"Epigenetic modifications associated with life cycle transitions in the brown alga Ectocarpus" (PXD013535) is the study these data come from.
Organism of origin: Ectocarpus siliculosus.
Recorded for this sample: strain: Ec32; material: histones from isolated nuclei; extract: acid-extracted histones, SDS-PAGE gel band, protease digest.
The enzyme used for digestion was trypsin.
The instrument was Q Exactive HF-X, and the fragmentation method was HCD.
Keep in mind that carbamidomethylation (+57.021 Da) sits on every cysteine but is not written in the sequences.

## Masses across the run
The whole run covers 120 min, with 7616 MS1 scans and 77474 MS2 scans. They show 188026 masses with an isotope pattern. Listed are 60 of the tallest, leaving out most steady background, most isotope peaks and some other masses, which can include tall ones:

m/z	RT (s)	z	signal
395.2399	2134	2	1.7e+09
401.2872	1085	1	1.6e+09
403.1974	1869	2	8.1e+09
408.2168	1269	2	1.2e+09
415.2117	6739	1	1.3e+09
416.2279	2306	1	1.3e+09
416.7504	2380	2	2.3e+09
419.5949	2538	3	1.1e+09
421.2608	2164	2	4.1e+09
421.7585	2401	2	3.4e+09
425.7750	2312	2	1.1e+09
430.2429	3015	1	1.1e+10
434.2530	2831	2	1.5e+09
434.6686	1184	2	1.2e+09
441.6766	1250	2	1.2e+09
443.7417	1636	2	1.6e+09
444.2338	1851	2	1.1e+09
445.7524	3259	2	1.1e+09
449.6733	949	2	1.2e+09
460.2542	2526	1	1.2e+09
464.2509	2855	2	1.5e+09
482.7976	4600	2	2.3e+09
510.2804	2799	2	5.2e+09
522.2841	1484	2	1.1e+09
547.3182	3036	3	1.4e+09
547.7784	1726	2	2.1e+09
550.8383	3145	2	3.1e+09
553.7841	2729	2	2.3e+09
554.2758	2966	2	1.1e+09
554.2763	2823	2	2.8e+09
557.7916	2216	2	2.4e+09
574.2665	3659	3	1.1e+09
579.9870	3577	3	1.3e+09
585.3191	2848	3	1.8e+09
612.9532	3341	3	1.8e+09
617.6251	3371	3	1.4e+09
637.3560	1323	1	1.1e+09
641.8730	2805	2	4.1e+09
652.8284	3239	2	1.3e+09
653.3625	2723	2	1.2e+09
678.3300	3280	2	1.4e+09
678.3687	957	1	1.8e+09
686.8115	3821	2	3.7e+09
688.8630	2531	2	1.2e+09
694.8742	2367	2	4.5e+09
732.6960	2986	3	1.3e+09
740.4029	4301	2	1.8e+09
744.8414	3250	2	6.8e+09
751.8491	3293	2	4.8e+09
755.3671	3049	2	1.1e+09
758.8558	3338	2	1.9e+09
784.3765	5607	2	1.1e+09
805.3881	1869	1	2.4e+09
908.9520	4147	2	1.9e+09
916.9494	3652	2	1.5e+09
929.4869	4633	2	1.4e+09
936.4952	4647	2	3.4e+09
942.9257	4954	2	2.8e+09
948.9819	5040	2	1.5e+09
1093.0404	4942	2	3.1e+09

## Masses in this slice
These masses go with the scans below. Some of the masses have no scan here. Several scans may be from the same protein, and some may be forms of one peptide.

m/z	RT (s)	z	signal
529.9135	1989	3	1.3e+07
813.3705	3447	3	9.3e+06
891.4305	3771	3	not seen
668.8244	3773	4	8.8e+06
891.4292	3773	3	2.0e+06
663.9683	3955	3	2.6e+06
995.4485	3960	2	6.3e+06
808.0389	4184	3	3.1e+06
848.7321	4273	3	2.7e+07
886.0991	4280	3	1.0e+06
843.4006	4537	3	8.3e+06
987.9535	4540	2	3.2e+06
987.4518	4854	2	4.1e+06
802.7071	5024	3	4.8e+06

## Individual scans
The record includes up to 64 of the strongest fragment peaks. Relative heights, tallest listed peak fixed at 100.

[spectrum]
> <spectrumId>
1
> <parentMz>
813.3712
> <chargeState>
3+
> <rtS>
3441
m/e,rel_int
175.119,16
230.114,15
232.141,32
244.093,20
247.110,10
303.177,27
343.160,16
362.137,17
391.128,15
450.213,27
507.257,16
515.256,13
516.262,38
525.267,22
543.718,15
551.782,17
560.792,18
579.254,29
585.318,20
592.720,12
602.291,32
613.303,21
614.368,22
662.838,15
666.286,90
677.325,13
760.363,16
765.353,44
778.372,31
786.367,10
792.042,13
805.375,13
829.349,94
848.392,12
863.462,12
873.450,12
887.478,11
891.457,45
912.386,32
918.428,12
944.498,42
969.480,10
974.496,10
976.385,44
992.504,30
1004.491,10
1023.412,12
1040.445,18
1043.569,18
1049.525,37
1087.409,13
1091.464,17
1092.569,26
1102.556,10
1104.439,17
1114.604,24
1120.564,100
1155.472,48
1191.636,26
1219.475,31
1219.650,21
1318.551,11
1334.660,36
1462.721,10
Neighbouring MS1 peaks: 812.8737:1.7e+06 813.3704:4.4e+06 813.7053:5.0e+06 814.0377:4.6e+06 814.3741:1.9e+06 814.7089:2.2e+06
Peaks accounted for: y1 +R = 175.119, y2 +G = 232.141, y3 +A = 303.177, y4 +M(ox) = 450.213, y5 +E = 579.254, y6 +S = 666.286, y7 +Y = 829.349, y8 +M(ox) = 976.385, y9 +Q = 1104.439, y10 +D = 1219.475, y11 +V = 1318.551, b5 = 677.325, b6 +T = 778.372, b7 +L = 891.457, b8 +T = 992.504, b9 +G = 1049.525, b9²⁺ = 525.267, b10 +A = 1120.564, b12 +VD = 1334.660, b13 +Q = 1462.721, b14²⁺ +M(ox) = 805.375, y5-CH4SO = 515.256, y6-CH4SO = 602.291, y7-CH4SO = 765.353, y8-CH4SO = 912.386, y9-CH4SO = 1040.445, y9-NH3 = 1087.409, y9-H2O²⁺ = 543.718, y10-CH4SO = 1155.472, b6-H2O = 760.363, b7-H2O = 873.450, b8-H2O = 974.496, b9-H2O²⁺ = 516.262, b10-H2O = 1102.556, b10-H2O²⁺ = 551.782, a7 = 863.462, a10 = 1092.569, p-CH4SO³⁺ = 792.042, TGA internal = 230.114, DQ internal = 244.093, VDQ internal = 343.160, DQM(ox) internal = 391.128
Best hit: EYRDLTLTGAVDQM(ox)YSEM(ox)AGR, probability 99%
From: Ribosomal protein L18 (Esi_0321_0011, D8LL36)

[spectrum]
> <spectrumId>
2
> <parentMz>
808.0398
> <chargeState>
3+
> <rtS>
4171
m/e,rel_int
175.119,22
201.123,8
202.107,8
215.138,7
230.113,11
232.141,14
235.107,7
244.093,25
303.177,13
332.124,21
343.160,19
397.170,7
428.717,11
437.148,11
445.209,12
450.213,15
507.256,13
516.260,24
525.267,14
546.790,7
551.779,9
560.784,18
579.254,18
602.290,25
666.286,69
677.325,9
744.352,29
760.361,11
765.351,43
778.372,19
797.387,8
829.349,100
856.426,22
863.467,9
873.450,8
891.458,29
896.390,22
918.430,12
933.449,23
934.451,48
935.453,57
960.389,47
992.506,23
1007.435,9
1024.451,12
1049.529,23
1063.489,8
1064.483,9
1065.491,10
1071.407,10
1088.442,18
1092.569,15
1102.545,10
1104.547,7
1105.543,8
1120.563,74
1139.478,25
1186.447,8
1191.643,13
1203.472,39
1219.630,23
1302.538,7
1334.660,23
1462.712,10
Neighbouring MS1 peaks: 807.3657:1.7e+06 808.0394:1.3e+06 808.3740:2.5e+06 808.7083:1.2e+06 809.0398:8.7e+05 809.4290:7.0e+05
Against scan 1, this peptide measures about 15.99 Da lighter. Recurring here: scan 1's b13, y1, y2, y3, y4, y5, y6 and y7. Shifted by that mass, divided by the ion's charge: that scan's b14²⁺ to 797.387, y8 to 960.389, y9 to 1088.442, y10 to 1203.472, y11 to 1302.538.
Peaks accounted for: y1 +R = 175.119, y2 +G = 232.141, y3 +A = 303.177, y4 +M(ox) = 450.213, y5 +E = 579.254, y6 +S = 666.286, y7 +Y = 829.349, y8 +M = 960.389, y9 +Q = 1088.442, y10 +D = 1203.472, y11 +V = 1302.538, y19²⁺ = 1065.491, b5 = 677.325, b6 +T = 778.372, b7 +L = 891.458, b8 +T = 992.506, b9 +G = 1049.529, b9²⁺ = 525.267, b10 +A = 1120.563, b10²⁺ = 560.784, b11 +V = 1219.630, b12 +D = 1334.660, b13 +Q = 1462.712, b14²⁺ +M = 797.387, y6-CH4SO = 602.290, y7-CH4SO = 765.351, y8-CH4SO = 896.390, y9-CH4SO = 1024.451, y10-CH4SO = 1139.478, y10-NH3 = 1186.447, b6-H2O = 760.361, b7-H2O = 873.450, b9-H2O²⁺ = 516.260, b10-H2O = 1102.545, b10-H2O²⁺ = 551.779, a7 = 863.467, a10 = 1092.569, a11 = 1191.643, LT internal = 215.138, TGA internal = 230.113, DQ internal = 244.093, VDQ internal = 343.160
Best hit: EYRDLTLTGAVDQMYSEM(ox)AGR, probability 99%
From: Ribosomal protein L18 (Esi_0321_0011, D8LL36)

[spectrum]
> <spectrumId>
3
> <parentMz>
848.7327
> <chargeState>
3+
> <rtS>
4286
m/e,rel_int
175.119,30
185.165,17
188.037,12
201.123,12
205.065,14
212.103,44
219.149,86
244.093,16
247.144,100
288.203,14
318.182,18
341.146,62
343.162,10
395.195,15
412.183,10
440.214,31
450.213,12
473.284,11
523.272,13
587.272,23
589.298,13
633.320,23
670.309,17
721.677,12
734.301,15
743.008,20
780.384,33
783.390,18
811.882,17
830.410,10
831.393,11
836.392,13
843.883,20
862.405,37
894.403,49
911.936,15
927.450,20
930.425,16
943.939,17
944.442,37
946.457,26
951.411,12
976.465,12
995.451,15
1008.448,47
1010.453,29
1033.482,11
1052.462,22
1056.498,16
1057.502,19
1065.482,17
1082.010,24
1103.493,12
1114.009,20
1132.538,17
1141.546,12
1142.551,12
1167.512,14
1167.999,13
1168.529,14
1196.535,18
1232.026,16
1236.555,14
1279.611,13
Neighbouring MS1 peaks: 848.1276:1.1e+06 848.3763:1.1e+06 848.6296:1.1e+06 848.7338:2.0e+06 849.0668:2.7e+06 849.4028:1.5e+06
Peaks accounted for: y1 +R = 175.119, y3 +QM(ox) = 450.213, y4 +H = 587.272, y5 +M(ox) = 734.301, y7 +YL = 1010.453, y8 +W = 1196.535, y13²⁺ = 843.883, y14²⁺ +T = 894.403, y15²⁺ +V = 943.939, y17²⁺ +NE = 1065.482, y18²⁺ +P = 1114.009, y18³⁺ = 743.008, b2 +VF = 247.144, b3 +A = 318.182, y4-CH4SO = 523.272, y5-CH4SO = 670.309, y6-CH4SO = 783.390, y7-CH4SO = 946.457, y8-CH4SO = 1132.538, y9-CH4SO = 1279.611, y13-CH4SO²⁺ = 811.882, y14-CH4SO²⁺ = 862.405, y15-CH4SO²⁺ = 911.936, y17-CH4SO²⁺ = 1033.482, y18-CH4SO²⁺ = 1082.010, b11-NH3 = 1056.498, a2 = 219.149, PNE internal = 341.146, NEV internal = 343.162, APNE internal = 412.183, PNEV internal = 440.214, y15²⁺ 13C = 944.442, b11-NH3 13C = 1057.502
Best hit: VFAPNEVTGASQFWYLM(ox)HQM(ox)R, probability 99%
From: Ribosomal protein L18 (Esi_0321_0011, D8LL36)

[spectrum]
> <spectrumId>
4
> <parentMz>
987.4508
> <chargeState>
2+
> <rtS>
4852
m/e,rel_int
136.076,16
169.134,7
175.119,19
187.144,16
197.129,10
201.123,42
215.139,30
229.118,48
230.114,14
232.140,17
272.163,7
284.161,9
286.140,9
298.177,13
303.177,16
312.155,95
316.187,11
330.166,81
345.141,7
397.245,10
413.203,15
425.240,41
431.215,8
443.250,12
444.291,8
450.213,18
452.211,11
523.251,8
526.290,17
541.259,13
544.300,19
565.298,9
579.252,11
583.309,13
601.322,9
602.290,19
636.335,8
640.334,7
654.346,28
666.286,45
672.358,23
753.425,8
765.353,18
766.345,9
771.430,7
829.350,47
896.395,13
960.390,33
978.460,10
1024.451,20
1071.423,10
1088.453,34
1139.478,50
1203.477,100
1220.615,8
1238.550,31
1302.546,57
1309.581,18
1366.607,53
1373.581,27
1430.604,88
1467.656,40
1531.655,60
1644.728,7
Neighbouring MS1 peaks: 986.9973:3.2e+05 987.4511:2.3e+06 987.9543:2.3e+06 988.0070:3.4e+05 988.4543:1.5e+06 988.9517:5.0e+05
Relative to scan 2, this peptide measures about 448.21 Da lighter. The peaks in common include scan 2's y4, y5, y6, y7, y8, y9, y10 and y11. Moved by the same mass: scan 2's b5 to 229.118 (b2 here), b6 to 330.166 (b3 here), b7 to 443.250 (b4 here), b8 to 544.300 (b5 here), b9 to 601.322 (b6 here).
Peaks accounted for: y1 +R = 175.119, y2 +G = 232.140, y3 +A = 303.177, y4 +M(ox) = 450.213, y5 +E = 579.252, y6 +S = 666.286, y7 +Y = 829.350, y8 +M = 960.390, y9 +Q = 1088.453, y10 +D = 1203.477, y11 +V = 1302.546, y12 +A = 1373.581, y13 +G = 1430.604, y14 +T = 1531.655, y15 +L = 1644.728, b2 +DL = 229.118, b3 +T = 330.166, b4 +L = 443.250, b5 +T = 544.300, b6 +G = 601.322, b7 +A = 672.358, b8 +V = 771.430, y6-CH4SO = 602.290, y7-CH4SO = 765.353, y8-CH4SO = 896.395, y9-CH4SO = 1024.451, y9-NH3 = 1071.423, y10-CH4SO = 1139.478, y11-CH4SO = 1238.550, y12-CH4SO = 1309.581, y13-CH4SO = 1366.607, y14-CH4SO = 1467.656, b3-H2O = 312.155, b4-H2O = 425.240, b5-H2O = 526.290, b6-H2O = 583.309, b7-H2O = 654.346, a2 = 201.123, LT-CO internal = 187.144, LT-H2O internal = 197.129, LT internal = 215.139, TGA internal = 230.114, LTG internal = 272.163, AVD internal = 286.140, TLT-H2O internal = 298.177, TLT internal = 316.187, immonium Y = 136.076
Best hit: DLTLTGAVDQMYSEM(ox)AGR, probability 99%
From: Ribosomal protein L18 (Esi_0321_0011, D8LL36)

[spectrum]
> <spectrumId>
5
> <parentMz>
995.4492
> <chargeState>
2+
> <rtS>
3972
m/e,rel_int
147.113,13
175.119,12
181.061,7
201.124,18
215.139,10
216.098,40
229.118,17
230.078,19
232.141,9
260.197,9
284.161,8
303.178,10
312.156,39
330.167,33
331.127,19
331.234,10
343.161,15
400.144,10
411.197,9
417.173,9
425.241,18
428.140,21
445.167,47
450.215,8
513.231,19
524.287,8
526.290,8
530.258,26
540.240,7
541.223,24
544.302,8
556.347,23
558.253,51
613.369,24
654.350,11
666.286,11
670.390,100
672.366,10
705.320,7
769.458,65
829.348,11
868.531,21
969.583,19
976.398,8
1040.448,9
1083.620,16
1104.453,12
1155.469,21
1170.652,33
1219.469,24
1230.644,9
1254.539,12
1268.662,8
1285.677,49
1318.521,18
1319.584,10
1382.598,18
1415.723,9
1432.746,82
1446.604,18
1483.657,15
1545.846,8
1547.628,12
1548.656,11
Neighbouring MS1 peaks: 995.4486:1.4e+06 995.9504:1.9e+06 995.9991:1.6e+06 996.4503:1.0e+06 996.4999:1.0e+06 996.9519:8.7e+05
Compared with scan 4, this peptide measures about 16.00 Da heavier. The peaks in common include scan 4's b5, b7, y1, y2, y3, y4, y6 and y7. Moved by the same mass: that scan's y8 to 976.398, y9 to 1104.453, y10 to 1219.469, y11 to 1318.521, y13 to 1446.604.
Peaks accounted for: y1 +R = 175.119, y2 +G = 232.141, y3 +A = 303.178, y4 +M(ox) = 450.215, y6 +SE = 666.286, y7 +Y = 829.348, y8 +M(ox) = 976.398, y9 +Q = 1104.453, y10 +D = 1219.469, y11 +V = 1318.521, y13 +GA = 1446.604, y14 +T = 1547.628, b2 +DL = 229.118, b3 +T = 330.167, b5 +LT = 544.302, b7 +GA = 672.366, y9-CH4SO = 1040.448, y10-CH4SO = 1155.469, y11-CH4SO = 1254.539, y13-CH4SO = 1382.598, y14-CH4SO = 1483.657, b3-H2O = 312.156, b4-H2O = 425.241, b5-H2O = 526.290, b7-H2O = 654.350, a2 = 201.124, VDQ internal = 343.161
Best hit: DLTLTGAVDQM(ox)YSEM(ox)AGR, probability 99%
From: Ribosomal protein L18 (Esi_0321_0011, D8LL36)
Another precursor seems to contribute: SQDNIFDSNTVVGGPQAIK, charge 2, m/z 995.50; its peaks: y1 = 147.113, b2 = 216.098, y2 = 260.197, b3 = 331.127, y3 = 331.234, b4 = 445.167, y5 = 556.347, b5 = 558.253, y6 = 613.369, y7 = 670.390, b6 = 705.320, y8 = 769.458, y9 = 868.531, y11 = 1083.620, y12 = 1170.652, y13 = 1285.677, y14 = 1432.746

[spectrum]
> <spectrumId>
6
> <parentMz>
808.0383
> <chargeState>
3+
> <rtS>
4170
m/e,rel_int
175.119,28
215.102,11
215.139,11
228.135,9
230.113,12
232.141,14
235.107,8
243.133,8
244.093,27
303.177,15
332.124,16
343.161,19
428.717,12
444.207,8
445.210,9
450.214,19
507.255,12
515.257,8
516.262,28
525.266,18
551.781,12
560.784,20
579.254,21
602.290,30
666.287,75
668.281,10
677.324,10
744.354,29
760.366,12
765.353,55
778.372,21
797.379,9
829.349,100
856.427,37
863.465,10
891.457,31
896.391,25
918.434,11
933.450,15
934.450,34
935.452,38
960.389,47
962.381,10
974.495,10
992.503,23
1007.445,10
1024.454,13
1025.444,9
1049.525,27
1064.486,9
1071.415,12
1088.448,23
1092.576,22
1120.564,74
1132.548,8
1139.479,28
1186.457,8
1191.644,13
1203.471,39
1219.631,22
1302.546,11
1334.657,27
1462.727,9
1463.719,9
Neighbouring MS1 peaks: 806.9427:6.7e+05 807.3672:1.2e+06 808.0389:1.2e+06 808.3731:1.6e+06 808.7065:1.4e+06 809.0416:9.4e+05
Same precursor as scan 2 and at about the same time. Recurring here: that scan's y4, y5, y6, y7, y8, y9, y10 and y11.
Peaks accounted for: y1 +R = 175.119, y2 +G = 232.141, y3 +A = 303.177, y4 +M(ox) = 450.214, y5 +E = 579.254, y6 +S = 666.287, y7 +Y = 829.349, y8 +M = 960.389, y9 +Q = 1088.448, y10 +D = 1203.471, y11 +V = 1302.546, b5 = 677.324, b6 +T = 778.372, b7 +L = 891.457, b8 +T = 992.503, b9 +G = 1049.525, b9²⁺ = 525.266, b10 +A = 1120.564, b10²⁺ = 560.784, b11 +V = 1219.631, b12 +D = 1334.657, b13 +Q = 1462.727, b14²⁺ +M = 797.379, y5-CH4SO = 515.257, y6-CH4SO = 602.290, y7-CH4SO = 765.353, y8-CH4SO = 896.391, y9-CH4SO = 1024.454, y9-NH3 = 1071.415, y10-CH4SO = 1139.479, y10-NH3 = 1186.457, b6-H2O = 760.366, b8-H2O = 974.495, b9-H2O²⁺ = 516.262, b10-H2O²⁺ = 551.781, a7 = 863.465, VD internal = 215.102, LT internal = 215.139, GAV internal = 228.135, TGA internal = 230.113, DQ internal = 244.093, VDQ internal = 343.161, b13 13C = 1463.719
Best hit: EYRDLTLTGAVDQMYSEM(ox)AGR, probability 99%
From: Ribosomal protein L18 (Esi_0321_0011, D8LL36)

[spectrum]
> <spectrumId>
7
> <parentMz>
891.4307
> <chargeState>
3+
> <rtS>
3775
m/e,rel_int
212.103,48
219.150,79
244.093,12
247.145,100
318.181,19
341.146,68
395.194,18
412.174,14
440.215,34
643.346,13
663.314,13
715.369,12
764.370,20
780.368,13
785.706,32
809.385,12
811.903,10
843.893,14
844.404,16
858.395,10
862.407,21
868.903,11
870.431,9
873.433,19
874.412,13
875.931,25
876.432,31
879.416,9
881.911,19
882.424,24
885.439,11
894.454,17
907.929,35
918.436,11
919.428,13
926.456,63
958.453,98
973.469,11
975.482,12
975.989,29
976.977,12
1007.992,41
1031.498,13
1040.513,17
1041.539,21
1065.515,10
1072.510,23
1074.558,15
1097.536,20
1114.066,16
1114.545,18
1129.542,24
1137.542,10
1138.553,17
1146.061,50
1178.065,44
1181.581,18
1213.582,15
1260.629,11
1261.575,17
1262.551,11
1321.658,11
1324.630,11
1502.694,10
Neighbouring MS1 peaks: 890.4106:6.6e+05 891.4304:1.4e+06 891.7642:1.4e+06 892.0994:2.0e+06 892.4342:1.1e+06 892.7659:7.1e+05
Relative to scan 3, this peptide measures about 128.09 Da heavier. Recurring here: that scan's b2 and b3. Shifted by that mass, divided by the ion's charge: that scan's y4 to 715.369 (y5 here), y5 to 862.407 (y6 here), y7 to 1138.553 (y8 here), y8 to 1324.630 (y9 here), y13²⁺ to 907.929 (y14²⁺ here).
Peaks accounted for: y5 = 715.369, y6 +M(ox) = 862.407, y7 +L = 975.482, y8 +Y = 1138.553, y9 +W = 1324.630, y12²⁺ +SQF = 843.893, y13²⁺ +A = 879.416, y14²⁺ +G = 907.929, y15²⁺ +T = 958.453, y16²⁺ +V = 1007.992, y17²⁺ +E = 1072.510, y18²⁺ +N = 1129.542, y19²⁺ +P = 1178.065, y19³⁺ = 785.706, y20²⁺ +A = 1213.582, y20³⁺ = 809.385, b2 +VF = 247.145, b3 +A = 318.181, y8-CH4SO = 1074.558, y9-CH4SO = 1260.629, y12-CH4SO²⁺ = 811.903, y14-CH4SO²⁺ = 875.931, y15-CH4SO²⁺ = 926.456, y16-CH4SO²⁺ = 975.989, y17-CH4SO²⁺ = 1040.513, y18-CH4SO²⁺ = 1097.536, y19-CH4SO²⁺ = 1146.061, y20-CH4SO²⁺ = 1181.581, a2 = 219.150, p-H2O³⁺ = 885.439, PNE internal = 341.146, PNEV internal = 440.215, y14-CH4SO²⁺ 13C = 876.432
Best hit: VFAPNEVTGASQFWYLM(ox)HQM(ox)RK, probability 99%
From: Ribosomal protein L18 (Esi_0321_0011, D8LL36)

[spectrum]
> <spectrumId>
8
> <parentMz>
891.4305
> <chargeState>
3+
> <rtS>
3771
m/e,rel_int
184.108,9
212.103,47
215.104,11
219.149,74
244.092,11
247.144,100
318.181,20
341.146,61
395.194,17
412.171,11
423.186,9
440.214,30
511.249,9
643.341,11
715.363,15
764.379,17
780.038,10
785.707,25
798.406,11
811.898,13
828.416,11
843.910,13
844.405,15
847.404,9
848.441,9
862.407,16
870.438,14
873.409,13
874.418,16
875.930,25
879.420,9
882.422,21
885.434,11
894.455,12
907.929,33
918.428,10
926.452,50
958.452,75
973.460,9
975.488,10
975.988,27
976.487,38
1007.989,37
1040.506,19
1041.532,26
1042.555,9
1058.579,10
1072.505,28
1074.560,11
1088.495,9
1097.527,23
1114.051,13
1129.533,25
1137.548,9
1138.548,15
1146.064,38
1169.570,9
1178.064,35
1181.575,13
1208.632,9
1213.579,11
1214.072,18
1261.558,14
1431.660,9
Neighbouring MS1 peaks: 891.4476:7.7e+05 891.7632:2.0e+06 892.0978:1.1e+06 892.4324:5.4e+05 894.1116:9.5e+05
The same precursor as scan 7 and at about the same time. Recurring here: that scan's y14²⁺, y15²⁺, y16²⁺, y17²⁺, y18²⁺, y19²⁺, y19³⁺ and y20²⁺.
Peaks accounted for: y5 = 715.363, y6 +M(ox) = 862.407, y7 +L = 975.488, y8 +Y = 1138.548, y12²⁺ = 843.910, y13²⁺ +A = 879.420, y14²⁺ +G = 907.929, y15²⁺ +T = 958.452, y16²⁺ +V = 1007.989, y17²⁺ +E = 1072.505, y18²⁺ +N = 1129.533, y19²⁺ +P = 1178.064, y19³⁺ = 785.707, y20²⁺ +A = 1213.579, b2 +VF = 247.144, b3 +A = 318.181, y6-CH4SO = 798.406, y6-NH3²⁺ = 423.186, y8-CH4SO = 1074.560, y12-CH4SO²⁺ = 811.898, y14-CH4SO²⁺ = 875.930, y15-CH4SO²⁺ = 926.452, y16-CH4SO²⁺ = 975.988, y17-CH4SO²⁺ = 1040.506, y18-CH4SO²⁺ = 1097.527, y19-CH4SO²⁺ = 1146.064, y20-CH4SO²⁺ = 1181.575, a2 = 219.149, p-H2O³⁺ = 885.434, PNE internal = 341.146, PNEV internal = 440.214, y12²⁺ 13C = 844.405, y16-CH4SO²⁺ 13C = 976.487, y20²⁺ 13C = 1214.072
Best hit: VFAPNEVTGASQFWYLM(ox)HQM(ox)RK, probability 99%
From: Ribosomal protein L18 (Esi_0321_0011, D8LL36)

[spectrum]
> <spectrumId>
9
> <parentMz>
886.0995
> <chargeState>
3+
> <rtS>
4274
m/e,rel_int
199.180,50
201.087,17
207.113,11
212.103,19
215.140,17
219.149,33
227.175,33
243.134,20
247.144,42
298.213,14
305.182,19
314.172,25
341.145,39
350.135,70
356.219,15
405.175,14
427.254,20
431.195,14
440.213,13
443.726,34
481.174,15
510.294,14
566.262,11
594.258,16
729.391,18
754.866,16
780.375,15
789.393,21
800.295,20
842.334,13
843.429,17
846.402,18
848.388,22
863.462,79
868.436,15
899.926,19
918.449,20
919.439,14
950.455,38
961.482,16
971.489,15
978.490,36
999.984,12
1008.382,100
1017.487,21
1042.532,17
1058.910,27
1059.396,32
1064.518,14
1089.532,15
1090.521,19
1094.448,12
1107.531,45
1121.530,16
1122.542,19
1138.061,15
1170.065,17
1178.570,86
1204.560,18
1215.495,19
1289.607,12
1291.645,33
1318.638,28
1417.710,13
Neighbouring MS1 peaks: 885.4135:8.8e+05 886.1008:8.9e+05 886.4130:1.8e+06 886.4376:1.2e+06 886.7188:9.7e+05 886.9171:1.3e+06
Peaks accounted for: y6 = 846.402, y8 +YL = 1122.542, y14²⁺ = 899.926, y15²⁺ +T = 950.455, y16²⁺ +V = 999.984, y17²⁺ +E = 1064.518, y18²⁺ +N = 1121.530, y19²⁺ +P = 1170.065, y19³⁺ = 780.375, b2 +VF = 247.144, y15-CH4SO²⁺ = 918.449, y18-CH4SO²⁺ = 1089.532, y19-CH4SO²⁺ = 1138.061, a2 = 219.149
Best hit: VFAPNEVTGASQFWYLM(ox)HQMRK, probability 50%; VFAPNEVTGASQFWYLMHQM(ox)RK, probability 40%
Too few site-determining ions to place the modification firmly.
From: Ribosomal protein L18 (Esi_0321_0011, D8LL36)

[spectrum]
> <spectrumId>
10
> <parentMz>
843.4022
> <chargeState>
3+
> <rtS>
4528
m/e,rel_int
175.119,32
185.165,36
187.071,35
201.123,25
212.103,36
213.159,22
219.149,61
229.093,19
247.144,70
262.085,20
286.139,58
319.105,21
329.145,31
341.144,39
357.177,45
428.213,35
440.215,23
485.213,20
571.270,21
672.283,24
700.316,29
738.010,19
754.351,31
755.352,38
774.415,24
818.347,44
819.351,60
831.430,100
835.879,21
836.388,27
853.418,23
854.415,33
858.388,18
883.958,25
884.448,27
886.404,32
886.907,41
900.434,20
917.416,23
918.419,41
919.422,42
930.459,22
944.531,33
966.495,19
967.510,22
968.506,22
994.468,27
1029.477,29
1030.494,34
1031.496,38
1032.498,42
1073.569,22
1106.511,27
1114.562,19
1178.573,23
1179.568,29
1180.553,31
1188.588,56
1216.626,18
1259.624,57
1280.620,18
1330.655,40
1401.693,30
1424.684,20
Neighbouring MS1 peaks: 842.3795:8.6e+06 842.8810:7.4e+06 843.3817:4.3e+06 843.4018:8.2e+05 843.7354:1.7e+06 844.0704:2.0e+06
Compared with scan 3, the neutral mass is about 15.99 Da lighter. Shared peaks include that scan's b2 and y1. Moved by the same mass, divided by the ion's charge: scan 3's y4 to 571.270, y7 to 994.468, y8 to 1180.553, y13²⁺ to 835.879, y14²⁺ to 886.404.
Peaks accounted for: y1 +R = 175.119, y4 +HQM = 571.270, y4²⁺ = 286.139, y7 +YLM(ox) = 994.468, y8 +W = 1180.553, y13²⁺ = 835.879, y14²⁺ +T = 886.404, b2 +VF = 247.144, y7-CH4SO = 930.459, b13-H2O = 1330.655, a2 = 219.149, y13²⁺ 13C = 836.388, y14²⁺ 13C = 886.907
Best hit: VFAPNEVTGASQFWYLM(ox)HQMR, probability 85%; none of these, probability 15%
From: Ribosomal protein L18 (Esi_0321_0011, D8LL36)

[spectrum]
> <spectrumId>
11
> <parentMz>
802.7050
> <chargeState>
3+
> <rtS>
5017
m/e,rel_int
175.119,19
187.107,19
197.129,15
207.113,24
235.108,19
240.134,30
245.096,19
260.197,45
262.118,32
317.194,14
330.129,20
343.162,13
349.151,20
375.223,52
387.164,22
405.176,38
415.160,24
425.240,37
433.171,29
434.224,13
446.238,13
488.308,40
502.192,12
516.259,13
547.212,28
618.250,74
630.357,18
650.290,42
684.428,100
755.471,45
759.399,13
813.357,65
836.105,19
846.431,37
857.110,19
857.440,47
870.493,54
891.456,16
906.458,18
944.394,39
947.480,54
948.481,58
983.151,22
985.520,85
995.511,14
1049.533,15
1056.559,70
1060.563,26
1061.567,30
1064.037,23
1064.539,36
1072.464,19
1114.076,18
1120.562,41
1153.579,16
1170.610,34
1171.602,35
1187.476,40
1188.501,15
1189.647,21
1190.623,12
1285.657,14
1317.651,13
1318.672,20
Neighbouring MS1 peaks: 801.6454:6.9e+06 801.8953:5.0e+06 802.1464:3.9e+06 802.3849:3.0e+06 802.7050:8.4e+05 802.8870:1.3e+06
Against scan 6, this peptide measures about 16.00 Da lighter. The peaks in common include that scan's b7, b9, b10 and y1. Moved by the same mass: scan 6's y4 to 434.224, y6 to 650.290, y7 to 813.357, y8 to 944.394, y9 to 1072.464.
Peaks accounted for: y1 +R = 175.119, y4 +MAG = 434.224, y6 +SE = 650.290, y7 +Y = 813.357, y8 +M = 944.394, y9 +Q = 1072.464, y10 +D = 1187.476, b7 = 891.456, b7²⁺ = 446.238, b9 +TG = 1049.533, b10 +A = 1120.562, b4-NH3 = 547.212, b9-H2O²⁺ = 516.259, b12-NH3 = 1317.651
Best hit: EYRDLTLTGAVDQMYSEMAGR, probability 99%
From: Ribosomal protein L18 (Esi_0321_0011, D8LL36)
Another precursor seems to contribute: ASVDDFPM(ox)VVHLVSDEKEQLTSEALEAAR, charge 4, m/z 801.40; its peaks: y3 = 317.194, y6 = 630.357, y7 = 759.399, y8 = 846.431, y9 = 947.480, y10 = 1060.563

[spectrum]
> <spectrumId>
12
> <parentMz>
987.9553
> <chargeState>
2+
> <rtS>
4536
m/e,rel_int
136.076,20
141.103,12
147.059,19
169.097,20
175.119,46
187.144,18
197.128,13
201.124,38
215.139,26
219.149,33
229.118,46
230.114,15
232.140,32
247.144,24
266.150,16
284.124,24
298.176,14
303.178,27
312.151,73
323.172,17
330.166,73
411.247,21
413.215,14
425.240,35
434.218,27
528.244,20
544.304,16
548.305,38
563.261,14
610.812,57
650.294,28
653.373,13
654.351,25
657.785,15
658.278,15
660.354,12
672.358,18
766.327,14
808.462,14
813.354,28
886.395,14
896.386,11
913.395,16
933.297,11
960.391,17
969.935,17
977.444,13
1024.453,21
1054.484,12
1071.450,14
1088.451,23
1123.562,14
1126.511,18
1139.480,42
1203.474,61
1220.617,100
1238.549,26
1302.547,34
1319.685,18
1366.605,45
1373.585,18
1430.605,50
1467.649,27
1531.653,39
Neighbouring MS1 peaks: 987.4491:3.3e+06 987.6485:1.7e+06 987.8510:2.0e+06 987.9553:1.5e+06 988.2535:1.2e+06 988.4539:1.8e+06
Peaks accounted for: y1 +R = 175.119, y2 +G = 232.140, y3 +A = 303.178, y4 +M = 434.218, y5 +E = 563.261, y6 +S = 650.294, y7 +Y = 813.354, y8 +M(ox) = 960.391, y9 +Q = 1088.451, y10 +D = 1203.474, y11 +V = 1302.547, y12 +A = 1373.585, y13 +G = 1430.605, y14 +T = 1531.653, y14²⁺ = 766.327, b2 +DL = 229.118, b3 +T = 330.166, b5 +LT = 544.304, b7 +GA = 672.358, y9-CH4SO = 1024.453, y10-CH4SO = 1139.480, y11-CH4SO = 1238.549, y13-CH4SO = 1366.605, y14-CH4SO = 1467.649, b4-H2O = 425.240, b7-H2O = 654.351, a2 = 201.124, LT-CO internal = 187.144, LT-H2O internal = 197.128, LT internal = 215.139, TGA internal = 230.114, immonium Y = 136.076
Best hit: DLTLTGAVDQM(ox)YSEMAGR isolated at M+1, probability 99%
From: Ribosomal protein L18 (Esi_0321_0011, D8LL36)

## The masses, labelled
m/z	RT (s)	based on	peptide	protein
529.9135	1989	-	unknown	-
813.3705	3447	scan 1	EYRDLTLTGAVDQM(ox)YSEM(ox)AGR	Ribosomal protein L18 (D8LL36)
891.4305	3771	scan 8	VFAPNEVTGASQFWYLM(ox)HQM(ox)RK	Ribosomal protein L18 (D8LL36)
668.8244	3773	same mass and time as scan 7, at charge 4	VFAPNEVTGASQFWYLM(ox)HQM(ox)RK	Ribosomal protein L18 (D8LL36)
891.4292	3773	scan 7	VFAPNEVTGASQFWYLM(ox)HQM(ox)RK	Ribosomal protein L18 (D8LL36)
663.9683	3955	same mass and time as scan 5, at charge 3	DLTLTGAVDQM(ox)YSEM(ox)AGR	Ribosomal protein L18 (D8LL36)
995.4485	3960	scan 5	DLTLTGAVDQM(ox)YSEM(ox)AGR	Ribosomal protein L18 (D8LL36)
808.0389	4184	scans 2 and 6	EYRDLTLTGAVDQMYSEM(ox)AGR	Ribosomal protein L18 (D8LL36)
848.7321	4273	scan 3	VFAPNEVTGASQFWYLM(ox)HQM(ox)R	Ribosomal protein L18 (D8LL36)
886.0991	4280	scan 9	VFAPNEVTGASQFWYLM(ox)HQMRK (site uncertain)	Ribosomal protein L18 (D8LL36)
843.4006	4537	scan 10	VFAPNEVTGASQFWYLM(ox)HQMR	Ribosomal protein L18 (D8LL36)
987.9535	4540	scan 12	DLTLTGAVDQM(ox)YSEMAGR isolated at M+1	Ribosomal protein L18 (D8LL36)
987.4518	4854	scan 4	DLTLTGAVDQMYSEM(ox)AGR	Ribosomal protein L18 (D8LL36)
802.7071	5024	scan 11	EYRDLTLTGAVDQMYSEMAGR	Ribosomal protein L18 (D8LL36)

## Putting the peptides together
- Scans 1, 2, 3, 4, 5, 6, 7, 8, 9, 10, 11 and 12: 4 peptides of Ribosomal protein L18 (Esi_0321_0011, D8LL36). These scans cover residues 90-111 and 154-174 of its 238 residues.